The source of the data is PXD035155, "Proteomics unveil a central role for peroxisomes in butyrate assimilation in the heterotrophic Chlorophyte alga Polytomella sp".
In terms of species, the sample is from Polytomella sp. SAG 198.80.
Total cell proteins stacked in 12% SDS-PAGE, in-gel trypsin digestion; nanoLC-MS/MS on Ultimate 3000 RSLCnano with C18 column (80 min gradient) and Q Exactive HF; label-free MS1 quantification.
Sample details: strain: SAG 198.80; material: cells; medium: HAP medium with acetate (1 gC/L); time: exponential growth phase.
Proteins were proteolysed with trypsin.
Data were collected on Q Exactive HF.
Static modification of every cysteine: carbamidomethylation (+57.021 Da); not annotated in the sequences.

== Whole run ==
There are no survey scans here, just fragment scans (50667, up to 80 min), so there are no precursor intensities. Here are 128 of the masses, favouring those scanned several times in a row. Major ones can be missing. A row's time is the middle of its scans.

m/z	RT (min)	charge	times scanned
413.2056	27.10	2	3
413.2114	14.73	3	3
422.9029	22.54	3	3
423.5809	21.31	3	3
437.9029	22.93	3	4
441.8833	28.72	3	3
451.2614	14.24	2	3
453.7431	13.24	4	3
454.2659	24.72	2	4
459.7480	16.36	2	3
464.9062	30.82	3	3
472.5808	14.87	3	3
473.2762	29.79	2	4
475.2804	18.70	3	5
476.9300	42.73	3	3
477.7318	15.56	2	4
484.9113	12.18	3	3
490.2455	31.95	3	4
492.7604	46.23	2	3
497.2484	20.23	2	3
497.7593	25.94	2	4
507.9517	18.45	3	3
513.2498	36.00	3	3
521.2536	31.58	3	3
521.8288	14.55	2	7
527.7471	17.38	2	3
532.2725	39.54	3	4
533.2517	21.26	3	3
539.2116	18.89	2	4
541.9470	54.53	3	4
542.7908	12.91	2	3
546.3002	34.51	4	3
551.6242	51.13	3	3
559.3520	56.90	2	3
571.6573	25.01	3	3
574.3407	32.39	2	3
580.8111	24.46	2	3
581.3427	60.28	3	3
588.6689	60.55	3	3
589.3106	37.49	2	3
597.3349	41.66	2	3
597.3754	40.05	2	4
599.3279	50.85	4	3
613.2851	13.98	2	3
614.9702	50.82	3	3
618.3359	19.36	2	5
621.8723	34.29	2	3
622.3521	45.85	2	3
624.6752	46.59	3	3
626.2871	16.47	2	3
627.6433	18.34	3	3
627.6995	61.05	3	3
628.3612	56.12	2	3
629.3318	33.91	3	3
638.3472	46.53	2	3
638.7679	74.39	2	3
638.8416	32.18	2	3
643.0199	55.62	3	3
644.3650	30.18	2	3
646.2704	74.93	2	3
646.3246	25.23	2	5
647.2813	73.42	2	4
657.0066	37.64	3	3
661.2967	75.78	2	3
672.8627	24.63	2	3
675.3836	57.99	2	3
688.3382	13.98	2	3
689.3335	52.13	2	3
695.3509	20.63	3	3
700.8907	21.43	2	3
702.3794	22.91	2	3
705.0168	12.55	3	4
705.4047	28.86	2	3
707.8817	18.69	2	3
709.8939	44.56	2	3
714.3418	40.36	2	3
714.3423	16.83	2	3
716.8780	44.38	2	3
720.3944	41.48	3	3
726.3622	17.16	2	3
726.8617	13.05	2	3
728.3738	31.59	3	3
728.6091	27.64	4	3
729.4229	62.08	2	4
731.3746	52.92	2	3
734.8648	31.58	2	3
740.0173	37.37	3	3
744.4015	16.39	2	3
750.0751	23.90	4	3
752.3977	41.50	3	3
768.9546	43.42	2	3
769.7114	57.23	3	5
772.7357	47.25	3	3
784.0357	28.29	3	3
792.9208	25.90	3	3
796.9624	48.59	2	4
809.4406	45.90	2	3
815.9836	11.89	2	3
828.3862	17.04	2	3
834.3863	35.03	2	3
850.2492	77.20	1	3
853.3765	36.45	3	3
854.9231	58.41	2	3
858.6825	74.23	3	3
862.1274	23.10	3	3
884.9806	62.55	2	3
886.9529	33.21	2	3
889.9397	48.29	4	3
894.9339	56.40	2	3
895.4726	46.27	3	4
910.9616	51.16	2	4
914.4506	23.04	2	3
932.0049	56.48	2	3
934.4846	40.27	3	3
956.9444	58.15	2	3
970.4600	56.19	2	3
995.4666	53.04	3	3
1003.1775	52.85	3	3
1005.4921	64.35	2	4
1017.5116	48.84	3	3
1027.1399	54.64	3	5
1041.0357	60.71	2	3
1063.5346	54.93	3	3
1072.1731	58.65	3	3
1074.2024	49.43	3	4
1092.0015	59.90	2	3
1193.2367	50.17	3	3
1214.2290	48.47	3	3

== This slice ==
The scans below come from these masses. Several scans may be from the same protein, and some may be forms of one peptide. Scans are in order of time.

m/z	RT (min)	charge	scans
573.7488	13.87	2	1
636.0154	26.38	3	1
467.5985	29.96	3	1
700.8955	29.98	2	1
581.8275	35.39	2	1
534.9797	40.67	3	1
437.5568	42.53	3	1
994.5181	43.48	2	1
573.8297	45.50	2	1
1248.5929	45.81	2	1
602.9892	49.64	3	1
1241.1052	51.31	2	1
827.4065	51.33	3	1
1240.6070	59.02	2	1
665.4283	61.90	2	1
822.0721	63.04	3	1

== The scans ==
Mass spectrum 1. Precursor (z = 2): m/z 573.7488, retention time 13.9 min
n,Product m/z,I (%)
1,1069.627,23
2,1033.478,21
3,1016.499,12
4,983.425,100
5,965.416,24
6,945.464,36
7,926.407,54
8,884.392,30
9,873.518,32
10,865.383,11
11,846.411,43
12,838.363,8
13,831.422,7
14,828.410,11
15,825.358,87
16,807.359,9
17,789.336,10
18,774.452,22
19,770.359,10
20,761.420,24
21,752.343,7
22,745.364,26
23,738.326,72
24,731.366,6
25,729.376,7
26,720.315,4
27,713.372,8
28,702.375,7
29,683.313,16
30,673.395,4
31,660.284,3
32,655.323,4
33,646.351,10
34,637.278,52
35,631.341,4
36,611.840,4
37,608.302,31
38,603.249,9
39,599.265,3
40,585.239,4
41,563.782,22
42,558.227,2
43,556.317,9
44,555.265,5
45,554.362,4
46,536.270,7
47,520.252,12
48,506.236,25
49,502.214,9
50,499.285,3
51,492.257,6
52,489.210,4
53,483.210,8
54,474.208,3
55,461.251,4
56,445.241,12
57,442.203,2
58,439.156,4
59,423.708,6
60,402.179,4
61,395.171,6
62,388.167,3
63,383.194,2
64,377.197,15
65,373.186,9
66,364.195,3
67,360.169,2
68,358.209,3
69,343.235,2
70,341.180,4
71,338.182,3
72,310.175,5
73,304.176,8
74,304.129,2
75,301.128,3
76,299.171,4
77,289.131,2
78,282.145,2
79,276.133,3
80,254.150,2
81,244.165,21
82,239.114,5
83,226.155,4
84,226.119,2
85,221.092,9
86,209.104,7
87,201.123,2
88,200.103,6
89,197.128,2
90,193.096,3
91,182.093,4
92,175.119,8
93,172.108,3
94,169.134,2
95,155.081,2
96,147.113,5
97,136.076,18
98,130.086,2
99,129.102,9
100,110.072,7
Suggested sequence: YGTSTMEAMR
Estimated confidence: near certain, 99%
Alternative assignments: none
Annotation: y9 at 983.425, y7 at 825.358, y6 at 738.326, y8 at 926.407, y5 at 637.278, y4 at 506.236, y9-H2O at 965.416, imm. Y at 136.076, y3 at 377.197, b2 at 221.092, y1 at 175.119, y9-H2O^2 at 483.210, y6-H2O at 720.315, y4-NH3 at 489.210, a2 at 193.096, b3-H2O at 304.129, y3-NH3 at 360.169, y2-NH3 at 289.131

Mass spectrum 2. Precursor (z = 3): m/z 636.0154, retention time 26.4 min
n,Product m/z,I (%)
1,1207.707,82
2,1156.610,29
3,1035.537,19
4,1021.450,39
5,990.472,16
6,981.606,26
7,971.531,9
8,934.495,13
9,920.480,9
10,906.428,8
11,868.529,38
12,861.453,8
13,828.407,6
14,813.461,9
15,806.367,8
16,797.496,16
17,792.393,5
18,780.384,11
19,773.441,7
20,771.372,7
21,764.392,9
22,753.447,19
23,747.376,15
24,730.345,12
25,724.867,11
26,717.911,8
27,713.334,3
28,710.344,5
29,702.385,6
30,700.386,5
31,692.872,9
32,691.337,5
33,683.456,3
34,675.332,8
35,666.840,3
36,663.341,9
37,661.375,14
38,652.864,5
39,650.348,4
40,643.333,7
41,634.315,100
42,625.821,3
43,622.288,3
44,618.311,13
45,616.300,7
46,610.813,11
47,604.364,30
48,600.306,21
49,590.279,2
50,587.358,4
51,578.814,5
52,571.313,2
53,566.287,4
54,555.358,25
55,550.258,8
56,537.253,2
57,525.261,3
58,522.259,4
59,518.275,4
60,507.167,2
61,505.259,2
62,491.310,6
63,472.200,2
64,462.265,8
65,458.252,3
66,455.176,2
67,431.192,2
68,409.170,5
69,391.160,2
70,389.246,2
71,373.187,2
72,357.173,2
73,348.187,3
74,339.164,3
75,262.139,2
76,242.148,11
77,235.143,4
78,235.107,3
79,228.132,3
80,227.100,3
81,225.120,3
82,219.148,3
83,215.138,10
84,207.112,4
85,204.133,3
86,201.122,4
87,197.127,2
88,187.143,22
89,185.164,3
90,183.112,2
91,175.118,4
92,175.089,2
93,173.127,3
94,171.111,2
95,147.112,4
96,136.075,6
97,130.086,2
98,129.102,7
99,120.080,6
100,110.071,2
Suggested sequence: TILQVEGQTGLNKLM[Oxidation]DK isolated at M+2
Estimated confidence: very likely, 95%
Alternative assignments: none
Annotation: a2 at 187.143, y9 at 1035.537, y8 at 934.495, y13^2 at 724.867, y11^2 at 610.813, y14-NH3^2 at 780.384, b2 at 215.138, y6 at 764.392, y13-CH4SO^2 at 692.872, y12^2 at 675.332, y12-CH4SO^2 at 643.333, y1-H2O at 129.102, y3 at 409.170, y11-CH4SO^2 at 578.814, y9^2 at 518.275, y4 at 522.259, y1 at 147.112, y5 at 650.348, y3-H2O at 391.160, y2 at 262.139, y1-NH3 at 130.086, b2-H2O at 197.127

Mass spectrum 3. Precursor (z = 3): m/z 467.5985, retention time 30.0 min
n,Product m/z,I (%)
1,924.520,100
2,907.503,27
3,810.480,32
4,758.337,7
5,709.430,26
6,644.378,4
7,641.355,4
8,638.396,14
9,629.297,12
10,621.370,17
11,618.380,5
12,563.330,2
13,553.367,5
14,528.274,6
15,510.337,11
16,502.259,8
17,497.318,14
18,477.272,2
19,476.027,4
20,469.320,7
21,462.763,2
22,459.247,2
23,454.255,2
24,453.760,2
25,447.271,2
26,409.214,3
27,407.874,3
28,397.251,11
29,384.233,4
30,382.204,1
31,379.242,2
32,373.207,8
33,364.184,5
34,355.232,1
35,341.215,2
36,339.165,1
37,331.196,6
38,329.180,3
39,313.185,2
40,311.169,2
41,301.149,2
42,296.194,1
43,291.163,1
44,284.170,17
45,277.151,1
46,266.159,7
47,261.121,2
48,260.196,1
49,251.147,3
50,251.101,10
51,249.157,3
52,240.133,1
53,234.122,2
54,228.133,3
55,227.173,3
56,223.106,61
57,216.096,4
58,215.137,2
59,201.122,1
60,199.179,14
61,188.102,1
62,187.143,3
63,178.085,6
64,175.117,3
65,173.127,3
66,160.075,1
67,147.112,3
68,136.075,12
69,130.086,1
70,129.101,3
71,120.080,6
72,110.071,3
Suggested sequence: SYIINTAQLLHK
Estimated confidence: near certain, 99%
Alternative assignments: none
Annotation: y8 at 924.520, a2 at 223.106, y7 at 810.480, y6 at 709.430, y2 at 284.170, y5-NH3 at 621.370, y5 at 638.396, II-CO internal at 199.179, imm. Y at 136.075, y4 at 510.337, y3 at 397.251, b2 at 251.101, y2-H2O at 266.159, b3 at 364.184, y10^3 at 384.233, NT internal at 216.096, y1 at 147.112, II internal at 227.173, LH internal at 251.147, y1-H2O at 129.101, imm. H at 110.071, IN internal at 228.133, YI-CO internal at 249.157, INT internal at 329.180, y8-NH3^2 at 454.255, AQL internal at 313.185, y8^2 at 462.763, y8-H2O^2 at 453.760, IIN internal at 341.215, y3-H2O at 379.242, TAQ internal at 301.149, b4 at 477.272, INT-H2O internal at 311.169, y1-NH3 at 130.086, QLL internal at 355.232, YI internal at 277.151, NT-CO internal at 188.102

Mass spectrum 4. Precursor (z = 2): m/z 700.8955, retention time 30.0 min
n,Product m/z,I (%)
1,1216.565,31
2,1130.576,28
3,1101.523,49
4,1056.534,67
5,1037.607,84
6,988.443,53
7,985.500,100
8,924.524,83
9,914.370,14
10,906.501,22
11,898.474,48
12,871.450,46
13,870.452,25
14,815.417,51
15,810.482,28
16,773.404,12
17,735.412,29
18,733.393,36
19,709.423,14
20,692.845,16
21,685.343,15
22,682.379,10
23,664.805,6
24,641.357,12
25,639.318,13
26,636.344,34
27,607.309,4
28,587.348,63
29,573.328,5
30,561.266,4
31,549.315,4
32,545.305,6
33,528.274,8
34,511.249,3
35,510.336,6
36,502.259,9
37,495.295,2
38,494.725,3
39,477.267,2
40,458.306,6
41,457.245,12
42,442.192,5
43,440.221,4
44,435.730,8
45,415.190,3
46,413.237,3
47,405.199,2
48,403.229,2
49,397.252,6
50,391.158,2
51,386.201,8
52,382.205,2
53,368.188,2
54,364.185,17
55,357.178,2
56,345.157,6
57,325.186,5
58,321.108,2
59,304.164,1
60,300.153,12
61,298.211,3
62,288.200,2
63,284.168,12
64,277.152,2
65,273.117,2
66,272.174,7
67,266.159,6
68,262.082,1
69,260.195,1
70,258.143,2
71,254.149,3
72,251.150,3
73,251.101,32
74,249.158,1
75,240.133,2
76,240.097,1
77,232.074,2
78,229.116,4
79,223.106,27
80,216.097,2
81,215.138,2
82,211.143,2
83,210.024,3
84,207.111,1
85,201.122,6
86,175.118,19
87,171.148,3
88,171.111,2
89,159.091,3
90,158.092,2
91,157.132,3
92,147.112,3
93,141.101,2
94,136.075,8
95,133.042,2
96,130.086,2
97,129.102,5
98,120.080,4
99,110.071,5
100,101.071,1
Same neutral mass as scan 3, in a different charge state and at about the same time. Shared peaks include scan 3's b4, y1, y2, y3, y4, y6, y7 and y8.
Suggested sequence: SYIINTAQLLHK
Estimated confidence: near certain, 99%
Alternative assignments: none
Annotation: y9 at 1037.607, y8 at 924.524, b2 at 251.101, y7 at 810.482, a2 at 223.106, y8-H2O at 906.501, b3 at 364.185, y6 at 709.423, y2 at 284.168, imm. Y at 136.075, y3 at 397.252, y4 at 510.336, y2-H2O at 266.159, y1-H2O at 129.102, imm. H at 110.071, NTAQ internal at 415.190, y1 at 147.112, b4 at 477.267, y1-NH3 at 130.086, imm. Q at 101.071

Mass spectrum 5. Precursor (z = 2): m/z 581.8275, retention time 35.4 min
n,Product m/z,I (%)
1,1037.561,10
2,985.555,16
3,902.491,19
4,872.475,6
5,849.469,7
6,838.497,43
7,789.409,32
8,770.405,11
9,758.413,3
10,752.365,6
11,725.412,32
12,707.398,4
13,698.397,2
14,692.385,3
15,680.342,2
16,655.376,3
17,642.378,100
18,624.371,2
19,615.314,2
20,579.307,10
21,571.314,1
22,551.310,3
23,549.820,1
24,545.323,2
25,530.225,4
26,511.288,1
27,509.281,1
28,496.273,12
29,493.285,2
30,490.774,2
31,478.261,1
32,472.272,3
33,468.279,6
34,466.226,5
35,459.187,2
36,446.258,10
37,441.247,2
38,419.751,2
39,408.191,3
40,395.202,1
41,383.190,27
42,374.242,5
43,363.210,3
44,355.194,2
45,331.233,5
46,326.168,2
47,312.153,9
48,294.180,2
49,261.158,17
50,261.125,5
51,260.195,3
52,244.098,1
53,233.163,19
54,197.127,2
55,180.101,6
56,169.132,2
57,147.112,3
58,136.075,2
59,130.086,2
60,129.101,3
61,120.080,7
Suggested sequence: IFLM[Oxidation]PVDAIK
Estimated confidence: near certain, 99%
Alternative assignments: none
Annotation: y6 at 642.378, y8-CH4SO at 838.497, y7 at 789.409, y7-CH4SO at 725.412, PVDA internal at 383.190, y8 at 902.491, a2 at 233.163, b2 at 261.158, PVDAI internal at 496.273, y4 at 446.258, PVD internal at 312.153, imm. F at 120.080, LM[Oxidation] internal at 261.125, y3 at 331.233, b3 at 374.242, y1 at 147.112, FLM[Oxidation] internal at 408.191, y1-H2O at 129.101, y2 at 260.195, y6-H2O at 624.371, y5 at 545.323, PV internal at 197.127, y1-NH3 at 130.086, M[Oxidation]PVD internal at 459.187, PV-CO internal at 169.132

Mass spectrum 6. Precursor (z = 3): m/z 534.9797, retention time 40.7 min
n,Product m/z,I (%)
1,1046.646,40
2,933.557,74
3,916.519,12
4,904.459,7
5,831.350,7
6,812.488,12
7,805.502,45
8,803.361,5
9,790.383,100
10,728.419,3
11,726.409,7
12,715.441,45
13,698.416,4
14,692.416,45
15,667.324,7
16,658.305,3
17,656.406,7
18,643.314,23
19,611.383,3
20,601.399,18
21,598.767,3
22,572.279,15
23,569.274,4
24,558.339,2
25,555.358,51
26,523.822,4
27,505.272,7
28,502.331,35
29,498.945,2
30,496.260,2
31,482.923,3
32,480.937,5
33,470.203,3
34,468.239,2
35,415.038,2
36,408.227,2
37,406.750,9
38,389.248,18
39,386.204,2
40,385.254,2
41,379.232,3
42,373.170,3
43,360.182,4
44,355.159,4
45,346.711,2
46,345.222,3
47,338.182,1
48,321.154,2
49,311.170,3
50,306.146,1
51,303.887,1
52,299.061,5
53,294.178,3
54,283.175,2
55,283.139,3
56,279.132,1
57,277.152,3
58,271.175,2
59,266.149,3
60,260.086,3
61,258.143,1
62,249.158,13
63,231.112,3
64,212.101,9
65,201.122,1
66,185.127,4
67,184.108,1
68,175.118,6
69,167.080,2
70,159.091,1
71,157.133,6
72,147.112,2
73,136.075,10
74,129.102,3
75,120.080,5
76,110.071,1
Suggested sequence: LADGSLLQIHPLGLR
Estimated confidence: near certain, 99%
Alternative assignments: none
Annotation: y8 at 933.557, y5 at 555.358, y6 at 692.416, y7 at 805.502, y9 at 1046.646, y1 at 175.118, a2 at 157.133, y9^2 at 523.822, b2 at 185.127, DGS internal at 260.086, y3 at 345.222, DGSL internal at 373.170, y6^2 at 346.711, y2-NH3 at 271.175, imm. H at 110.071, GSL internal at 258.143

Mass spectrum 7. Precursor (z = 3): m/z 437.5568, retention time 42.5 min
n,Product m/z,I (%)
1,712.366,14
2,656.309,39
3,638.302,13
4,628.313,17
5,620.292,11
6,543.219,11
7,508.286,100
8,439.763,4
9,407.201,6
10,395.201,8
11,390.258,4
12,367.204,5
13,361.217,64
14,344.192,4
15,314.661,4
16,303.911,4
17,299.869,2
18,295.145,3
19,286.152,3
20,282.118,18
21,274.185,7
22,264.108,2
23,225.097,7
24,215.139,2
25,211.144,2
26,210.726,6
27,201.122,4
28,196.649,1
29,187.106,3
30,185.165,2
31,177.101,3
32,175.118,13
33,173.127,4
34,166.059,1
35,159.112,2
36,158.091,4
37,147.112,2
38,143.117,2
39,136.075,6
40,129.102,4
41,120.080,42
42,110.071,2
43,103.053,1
Suggested sequence: SHGLFGGFFSVR
Estimated confidence: near certain, 99%
Alternative assignments: none
Annotation: y4 at 508.286, y3 at 361.217, imm. F at 120.080, b7 at 656.309, b3 at 282.118, a7 at 628.313, y6 at 712.366, b7-H2O at 638.302, y1 at 175.118, b4 at 395.201, y2 at 274.185, b2 at 225.097, a4 at 367.204, y1-NH3 at 158.091, y3-NH3 at 344.192, SV internal at 187.106, SV-CO internal at 159.112, imm. H at 110.071, b3-H2O at 264.108

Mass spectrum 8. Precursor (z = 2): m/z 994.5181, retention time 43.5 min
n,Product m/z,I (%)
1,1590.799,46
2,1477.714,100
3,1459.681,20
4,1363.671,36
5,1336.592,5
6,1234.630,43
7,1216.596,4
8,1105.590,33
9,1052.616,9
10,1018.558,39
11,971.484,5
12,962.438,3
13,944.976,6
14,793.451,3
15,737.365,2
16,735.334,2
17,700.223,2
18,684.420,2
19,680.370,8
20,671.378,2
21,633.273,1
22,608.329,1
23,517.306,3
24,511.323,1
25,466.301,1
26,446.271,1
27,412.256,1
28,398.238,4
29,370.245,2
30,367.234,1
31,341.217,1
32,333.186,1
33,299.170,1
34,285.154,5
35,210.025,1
Suggested sequence: VANLLNEESPQIYALTGR
Estimated confidence: near certain, 99%
Alternative assignments: none
Annotation: y13 at 1477.714, y14 at 1590.799, y11 at 1234.630, y9 at 1018.558, y12 at 1363.671, y10 at 1105.590, y6 at 680.370, y17^2 at 944.976, b3 at 285.154, b4 at 398.238, y5 at 517.306, y7 at 793.451, a4 at 370.245, y3 at 333.186, b5 at 511.323, ANL internal at 299.170, y4 at 446.271, NLL internal at 341.217, b6-NH3 at 608.329

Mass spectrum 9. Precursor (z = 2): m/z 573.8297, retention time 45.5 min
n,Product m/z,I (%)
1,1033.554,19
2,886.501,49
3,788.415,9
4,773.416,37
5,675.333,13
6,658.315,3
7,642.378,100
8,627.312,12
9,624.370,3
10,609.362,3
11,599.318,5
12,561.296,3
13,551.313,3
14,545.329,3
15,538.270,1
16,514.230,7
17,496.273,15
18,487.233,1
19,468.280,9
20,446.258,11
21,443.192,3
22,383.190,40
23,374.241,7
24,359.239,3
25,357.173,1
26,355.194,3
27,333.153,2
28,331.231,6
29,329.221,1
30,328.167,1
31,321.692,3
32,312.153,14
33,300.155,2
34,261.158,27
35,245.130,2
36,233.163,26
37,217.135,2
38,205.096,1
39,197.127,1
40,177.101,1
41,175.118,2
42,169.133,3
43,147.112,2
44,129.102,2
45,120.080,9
Compared with scan 5, the neutral mass is about 16.00 Da lighter. Recurring here: scan 5's b2, b3, y1, y3, y4, y5 and y6. Moved by the same mass: that scan's y7 to 773.416, y8 to 886.501.
Suggested sequence: IFLMPVDAIK
Estimated confidence: near certain, 99%
Alternative assignments: none
Annotation: y6 at 642.378, y8 at 886.501, PVDA internal at 383.190, y7 at 773.416, b2 at 261.158, a2 at 233.163, PVDAI internal at 496.273, PVD internal at 312.153, y4 at 446.258, imm. F at 120.080, b3 at 374.241, y3 at 331.231, y6^2 at 321.692, MPVD internal at 443.192, y6-H2O at 624.370, y5 at 545.329, PV-CO internal at 169.133, y1 at 147.112, LM-CO internal at 217.135, LM internal at 245.130, y1-H2O at 129.102, DAI internal at 300.155, MPV internal at 328.167, PV internal at 197.127

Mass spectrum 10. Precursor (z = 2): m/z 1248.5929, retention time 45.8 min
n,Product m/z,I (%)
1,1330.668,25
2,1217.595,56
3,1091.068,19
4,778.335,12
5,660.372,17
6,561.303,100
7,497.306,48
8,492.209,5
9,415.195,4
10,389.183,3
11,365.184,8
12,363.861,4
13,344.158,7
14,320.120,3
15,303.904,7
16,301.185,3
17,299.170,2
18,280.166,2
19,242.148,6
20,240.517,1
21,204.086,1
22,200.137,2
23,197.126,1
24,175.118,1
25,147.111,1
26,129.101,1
Suggested sequence: FGDTAANTGM[Oxidation]LALLEDAEVPVM[Oxidation]AK
Estimated confidence: very likely, 90%
Alternative assignments: none
Annotation: y5 at 561.303, y11 at 1217.595, y5-CH4SO at 497.306, y12 at 1330.668, y6 at 660.372, b8 at 778.335, y3 at 365.184, b5 at 492.209, y3-CH4SO at 301.185, GM[Oxidation]LA internal at 389.183, b3 at 320.120, y2-H2O at 200.137, y1 at 147.111, VP internal at 197.126, y1-H2O at 129.101

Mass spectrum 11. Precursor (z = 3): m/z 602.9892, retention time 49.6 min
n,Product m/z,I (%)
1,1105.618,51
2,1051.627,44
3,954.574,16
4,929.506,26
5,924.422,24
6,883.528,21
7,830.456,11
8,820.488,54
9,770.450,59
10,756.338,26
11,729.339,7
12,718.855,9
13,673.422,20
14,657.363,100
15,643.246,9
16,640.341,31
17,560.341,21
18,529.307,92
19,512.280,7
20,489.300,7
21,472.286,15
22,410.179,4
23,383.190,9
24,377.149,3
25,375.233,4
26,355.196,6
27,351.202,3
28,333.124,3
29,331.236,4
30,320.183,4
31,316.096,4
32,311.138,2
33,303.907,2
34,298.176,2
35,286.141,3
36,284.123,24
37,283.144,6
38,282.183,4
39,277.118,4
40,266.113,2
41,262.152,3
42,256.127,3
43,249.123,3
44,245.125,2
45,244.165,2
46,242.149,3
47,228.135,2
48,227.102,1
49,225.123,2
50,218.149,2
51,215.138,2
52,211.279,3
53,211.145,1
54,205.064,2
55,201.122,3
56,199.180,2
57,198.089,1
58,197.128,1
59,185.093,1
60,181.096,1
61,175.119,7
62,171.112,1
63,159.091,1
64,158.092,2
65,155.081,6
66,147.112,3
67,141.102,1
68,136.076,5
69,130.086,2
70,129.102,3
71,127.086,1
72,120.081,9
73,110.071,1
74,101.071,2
Suggested sequence: FYQGM[Oxidation]LPALLQGPLSR
Estimated confidence: near certain, 99%
Alternative assignments: none
Annotation: y6 at 657.363, y5 at 529.307, y7 at 770.450, y10 at 1051.627, y6-NH3 at 640.341, b6 at 756.338, b8 at 924.422, y8 at 883.528, y9 at 954.574, y4 at 472.286, y15^2 at 830.456, imm. F at 120.081, b5 at 643.246, y1 at 175.119, y5-NH3 at 512.280, a2 at 283.144, GP internal at 155.081, GPLS internal at 355.196, imm. Y at 136.076, y6-H2O^2 at 320.183, y3 at 375.233, LPA internal at 282.183, LS internal at 201.122, LQ internal at 242.149, QGM[Oxidation] internal at 333.124, y2 at 262.152, b2 at 311.138, GM[Oxidation] internal at 205.064, PLS internal at 298.176, y4-NH3^2 at 228.135, y1-NH3 at 158.092, y2-NH3 at 245.125, imm. Q at 101.071, GP-CO internal at 127.086, LP internal at 211.145

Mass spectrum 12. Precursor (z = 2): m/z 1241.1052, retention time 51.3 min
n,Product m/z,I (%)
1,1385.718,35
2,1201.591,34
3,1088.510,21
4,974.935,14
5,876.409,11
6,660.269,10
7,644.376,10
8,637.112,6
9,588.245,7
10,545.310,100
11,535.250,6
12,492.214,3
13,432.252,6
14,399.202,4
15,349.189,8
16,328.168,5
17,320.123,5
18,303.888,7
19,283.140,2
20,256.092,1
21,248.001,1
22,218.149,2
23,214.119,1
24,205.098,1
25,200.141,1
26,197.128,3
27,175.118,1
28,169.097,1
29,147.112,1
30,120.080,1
Suggested sequence: FGDTAANTGM[Oxidation]LALLEDAEVPVMAK isolated at M+1
Estimated confidence: very likely, 85%
Alternative assignments: FGDTAAN[Deamidated]TGM[Oxidation]LALLEDAEVPVMAK (long shot, 5%)
Deamidation and a 13C precursor both add about 1 Da.
Annotation for the leading candidate: y5 at 545.310, y13 at 1385.718, y11 at 1201.591, y10 at 1088.510, y6 at 644.376, b7-NH3 at 660.269, y3 at 349.189, b3 at 320.123, PVM internal at 328.168, PVMA internal at 399.202, b5 at 492.214, VP internal at 197.128, y2 at 218.149, y1 at 147.112, imm. F at 120.080, b2 at 205.098

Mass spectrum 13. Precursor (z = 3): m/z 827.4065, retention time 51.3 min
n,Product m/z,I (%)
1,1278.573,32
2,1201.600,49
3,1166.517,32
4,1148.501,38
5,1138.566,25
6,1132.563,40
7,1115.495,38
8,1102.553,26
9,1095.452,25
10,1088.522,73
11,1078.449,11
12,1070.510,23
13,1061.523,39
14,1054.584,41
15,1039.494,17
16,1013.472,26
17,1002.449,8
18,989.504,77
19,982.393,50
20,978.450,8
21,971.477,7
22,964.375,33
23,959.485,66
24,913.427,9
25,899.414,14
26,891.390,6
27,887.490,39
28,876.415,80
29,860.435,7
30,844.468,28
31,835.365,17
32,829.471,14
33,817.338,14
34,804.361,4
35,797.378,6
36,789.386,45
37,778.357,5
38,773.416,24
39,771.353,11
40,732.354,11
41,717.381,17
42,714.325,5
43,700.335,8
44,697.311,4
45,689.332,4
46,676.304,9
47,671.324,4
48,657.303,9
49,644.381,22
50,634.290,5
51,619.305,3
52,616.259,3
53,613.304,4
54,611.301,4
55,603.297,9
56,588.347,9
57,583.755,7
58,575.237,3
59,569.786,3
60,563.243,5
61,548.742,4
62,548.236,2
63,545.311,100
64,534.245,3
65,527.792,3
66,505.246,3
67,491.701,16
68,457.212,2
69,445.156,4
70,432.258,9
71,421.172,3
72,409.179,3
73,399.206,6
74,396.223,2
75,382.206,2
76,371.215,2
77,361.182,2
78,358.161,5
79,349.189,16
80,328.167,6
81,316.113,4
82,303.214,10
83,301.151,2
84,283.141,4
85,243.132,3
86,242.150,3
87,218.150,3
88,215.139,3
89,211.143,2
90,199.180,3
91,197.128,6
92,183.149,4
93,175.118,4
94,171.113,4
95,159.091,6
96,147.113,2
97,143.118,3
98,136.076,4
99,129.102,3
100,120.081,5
Suggested sequence: FGDTAANTGM[Oxidation]LALLEDAEVPVMAK
Estimated confidence: near certain, 99%
Alternative assignments: none
Annotation: y5 at 545.311, y10 at 1088.522, y9 at 959.485, b10 at 982.393, y11 at 1201.600, b12-H2O at 1148.501, b10-H2O at 964.375, b12 at 1166.517, y8 at 844.468, y22^2 at 1138.566, y7 at 773.416, y10-H2O at 1070.510, y6 at 644.381, b9 at 835.365, y3 at 349.189, b9-H2O at 817.338, b11-NH3 at 1078.449, PVM internal at 328.167, VP internal at 197.128, PVMA internal at 399.206, b6 at 563.243, LED internal at 358.161, imm. F at 120.081, EDA internal at 316.113, EDAE internal at 445.156, b4 at 421.172, LE-CO internal at 215.139, y2 at 218.150, LE internal at 243.132, y1-H2O at 129.102, y1 at 147.113

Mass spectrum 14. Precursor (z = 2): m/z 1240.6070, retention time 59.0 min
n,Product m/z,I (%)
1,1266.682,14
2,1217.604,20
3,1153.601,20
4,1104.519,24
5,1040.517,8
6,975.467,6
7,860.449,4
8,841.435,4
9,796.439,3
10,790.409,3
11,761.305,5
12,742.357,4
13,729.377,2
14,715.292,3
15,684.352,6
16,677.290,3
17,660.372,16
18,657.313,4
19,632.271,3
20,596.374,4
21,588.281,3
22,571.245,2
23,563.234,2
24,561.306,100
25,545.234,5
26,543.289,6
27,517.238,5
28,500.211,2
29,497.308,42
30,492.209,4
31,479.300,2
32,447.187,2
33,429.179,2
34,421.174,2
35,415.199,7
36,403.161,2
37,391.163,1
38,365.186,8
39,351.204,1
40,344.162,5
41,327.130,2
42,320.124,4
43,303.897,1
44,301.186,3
Compared with scan 10, this peptide measures about 15.97 Da lighter. Recurring here: scan 10's b3, b5, y3, y5, y6 and y11.
Suggested sequence: FGDTAANTGMLALLEDAEVPVM[Oxidation]AK
Estimated confidence: very likely, 90%
Alternative assignments: none
Annotation: y5 at 561.306, y5-CH4SO at 497.308, y10 at 1104.519, y11 at 1217.604, y6 at 660.372, y3 at 365.186, PVM[Oxidation]A internal at 415.199, y9 at 975.467, PVM[Oxidation] internal at 344.162, b8-NH3 at 761.305, b6-H2O at 545.234, y8 at 860.449, b5 at 492.209, y6-CH4SO at 596.374, b3 at 320.124, y3-CH4SO at 301.186, b7 at 677.290, b4-H2O at 403.161, b4 at 421.174

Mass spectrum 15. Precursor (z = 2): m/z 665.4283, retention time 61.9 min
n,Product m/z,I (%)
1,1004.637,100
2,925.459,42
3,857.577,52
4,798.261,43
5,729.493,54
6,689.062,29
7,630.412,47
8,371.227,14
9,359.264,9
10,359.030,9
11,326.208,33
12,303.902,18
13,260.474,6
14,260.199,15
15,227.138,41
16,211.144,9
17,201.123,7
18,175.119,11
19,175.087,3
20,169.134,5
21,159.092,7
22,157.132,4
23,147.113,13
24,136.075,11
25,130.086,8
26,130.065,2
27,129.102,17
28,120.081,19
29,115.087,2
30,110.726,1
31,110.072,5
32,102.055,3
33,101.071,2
Suggested sequence: [Acetyl]-ALVFKVGTLVLK
Estimated confidence: near certain, 99%
Alternative assignments: none
Annotation: y9 at 1004.637, y7 at 729.493, y8 at 857.577, y6 at 630.412, b2 at 227.138, b3 at 326.208, imm. F at 120.081, y1-H2O at 129.102, y2 at 260.199, VGTL internal at 371.227, y1 at 147.113, y3 at 359.264, y1-NH3 at 130.086

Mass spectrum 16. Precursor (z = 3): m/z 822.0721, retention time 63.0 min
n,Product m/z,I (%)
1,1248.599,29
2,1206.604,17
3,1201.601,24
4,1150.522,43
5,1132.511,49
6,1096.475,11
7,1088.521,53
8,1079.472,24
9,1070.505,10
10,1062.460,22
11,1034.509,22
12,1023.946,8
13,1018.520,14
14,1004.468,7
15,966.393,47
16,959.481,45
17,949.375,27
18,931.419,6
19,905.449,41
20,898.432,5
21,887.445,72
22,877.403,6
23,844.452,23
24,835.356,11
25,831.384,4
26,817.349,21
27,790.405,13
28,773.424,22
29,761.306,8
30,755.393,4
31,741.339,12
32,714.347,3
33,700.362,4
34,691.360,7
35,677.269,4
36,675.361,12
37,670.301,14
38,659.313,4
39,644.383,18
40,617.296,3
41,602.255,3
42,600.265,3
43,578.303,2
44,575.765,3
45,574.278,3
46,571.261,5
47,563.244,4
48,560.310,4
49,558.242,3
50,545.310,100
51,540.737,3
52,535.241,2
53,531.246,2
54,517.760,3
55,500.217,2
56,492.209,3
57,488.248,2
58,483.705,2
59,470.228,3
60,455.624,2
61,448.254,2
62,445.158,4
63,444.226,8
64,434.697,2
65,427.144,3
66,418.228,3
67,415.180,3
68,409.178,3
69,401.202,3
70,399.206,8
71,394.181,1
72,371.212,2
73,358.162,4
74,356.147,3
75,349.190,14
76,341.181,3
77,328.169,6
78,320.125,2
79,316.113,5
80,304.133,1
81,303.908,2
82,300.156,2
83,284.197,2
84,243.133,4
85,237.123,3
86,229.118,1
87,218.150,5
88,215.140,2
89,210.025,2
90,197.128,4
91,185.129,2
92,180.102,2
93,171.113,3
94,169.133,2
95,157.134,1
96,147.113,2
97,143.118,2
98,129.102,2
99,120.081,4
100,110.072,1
Against scan 13, this peptide measures about 16.00 Da lighter. The peaks in common include that scan's y3, y5, y6, y7, y8, y9, y10 and y11. Moved by the same mass: that scan's b10 to 966.393, b12 to 1150.522.
Suggested sequence: FGDTAANTGMLALLEDAEVPVMAK
Estimated confidence: near certain, 99%
Alternative assignments: none
Annotation: y5 at 545.310, y10 at 1088.521, b12-H2O at 1132.511, b10 at 966.393, y9 at 959.481, b12 at 1150.522, b10-NH3 at 949.375, y11 at 1201.601, b11 at 1079.472, y8 at 844.452, y7 at 773.424, b11-NH3 at 1062.460, b9-H2O at 817.349, y6 at 644.383, y3 at 349.190, b9 at 835.356, y10-H2O at 1070.505, PVMA internal at 399.206, b8-NH3 at 761.306, PVM internal at 328.169, y2 at 218.150, EDA internal at 316.113, LED internal at 358.162, VP internal at 197.128, b6 at 563.244, LE internal at 243.133, imm. F at 120.081, EDAE internal at 445.158, DAEV internal at 415.180, b5 at 492.209, b3 at 320.125, y1 at 147.113, y4 at 448.254, y1-H2O at 129.102, VP-CO internal at 169.133, LA internal at 185.129, AEV internal at 300.156, LE-CO internal at 215.140, EV internal at 229.118, LA-CO internal at 157.134

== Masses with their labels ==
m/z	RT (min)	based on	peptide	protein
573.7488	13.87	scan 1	YGTSTMEAMR	Mitochondrial carrier protein (A0A7S0UTU9)
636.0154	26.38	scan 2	TILQVEGQTGLNKLM[Oxidation]DK isolated at M+2	Mitochondrial carrier protein (A0A7S0UTU9)
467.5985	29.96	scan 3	SYIINTAQLLHK	OPA3-like protein (A0A7S0YP67)
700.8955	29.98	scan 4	SYIINTAQLLHK	OPA3-like protein (A0A7S0YP67)
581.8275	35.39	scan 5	IFLM[Oxidation]PVDAIK	Mitochondrial carrier protein (A0A7S0UTU9)
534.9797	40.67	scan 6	LADGSLLQIHPLGLR	Cleavage/polyadenylation specificity factor A subunit N-terminal domain-containing protein (A0A7S0YNR1)
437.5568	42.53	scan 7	SHGLFGGFFSVR	OPA3-like protein (A0A7S0YP67)
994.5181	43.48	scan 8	VANLLNEESPQIYALTGR	Cleavage/polyadenylation specificity factor A subunit N-terminal domain-containing protein (A0A7S0YNR1)
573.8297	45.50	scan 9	IFLMPVDAIK	Mitochondrial carrier protein (A0A7S0UTU9)
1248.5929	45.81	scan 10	FGDTAANTGM[Oxidation]LALLEDAEVPVM[Oxidation]AK	Mitochondrial carrier protein (A0A7S0UTU9)
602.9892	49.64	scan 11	FYQGM[Oxidation]LPALLQGPLSR	Mitochondrial carrier protein (A0A7S0UTU9)
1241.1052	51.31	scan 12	FGDTAANTGM[Oxidation]LALLEDAEVPVMAK isolated at M+1	Mitochondrial carrier protein (A0A7S0UTU9)
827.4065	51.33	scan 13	FGDTAANTGM[Oxidation]LALLEDAEVPVMAK	Mitochondrial carrier protein (A0A7S0UTU9)
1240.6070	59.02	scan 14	FGDTAANTGMLALLEDAEVPVM[Oxidation]AK	Mitochondrial carrier protein (A0A7S0UTU9)
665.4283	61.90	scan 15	[Acetyl]-ALVFKVGTLVLK	OPA3-like protein (A0A7S0YP67)
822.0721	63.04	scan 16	FGDTAANTGMLALLEDAEVPVMAK	Mitochondrial carrier protein (A0A7S0UTU9)

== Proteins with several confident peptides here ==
- Scans 1, 2, 5, 9, 10, 11, 12, 13, 14 and 16: 5 peptides of Mitochondrial carrier protein (PPAR00522_LOCUS7748, A0A7S0UTU9, Polytomella parva). These scans cover residues 141-150, 161-200 and 213-239 of its 386 residues.
- Scans 3, 4, 7 and 15: 3 peptides of OPA3-like protein (PPAR00522_LOCUS14984, A0A7S0YP67, Polytomella parva). These scans cover residues 2-13, 35-46 and 176-187 of its 188 residues.
- Scans 6 and 8: 2 peptides of Cleavage/polyadenylation specificity factor A subunit N-terminal domain-containing protein (PPAR00522_LOCUS17972, A0A7S0YNR1, Polytomella parva). These scans cover residues 420-437 and 520-534 of its 659 residues.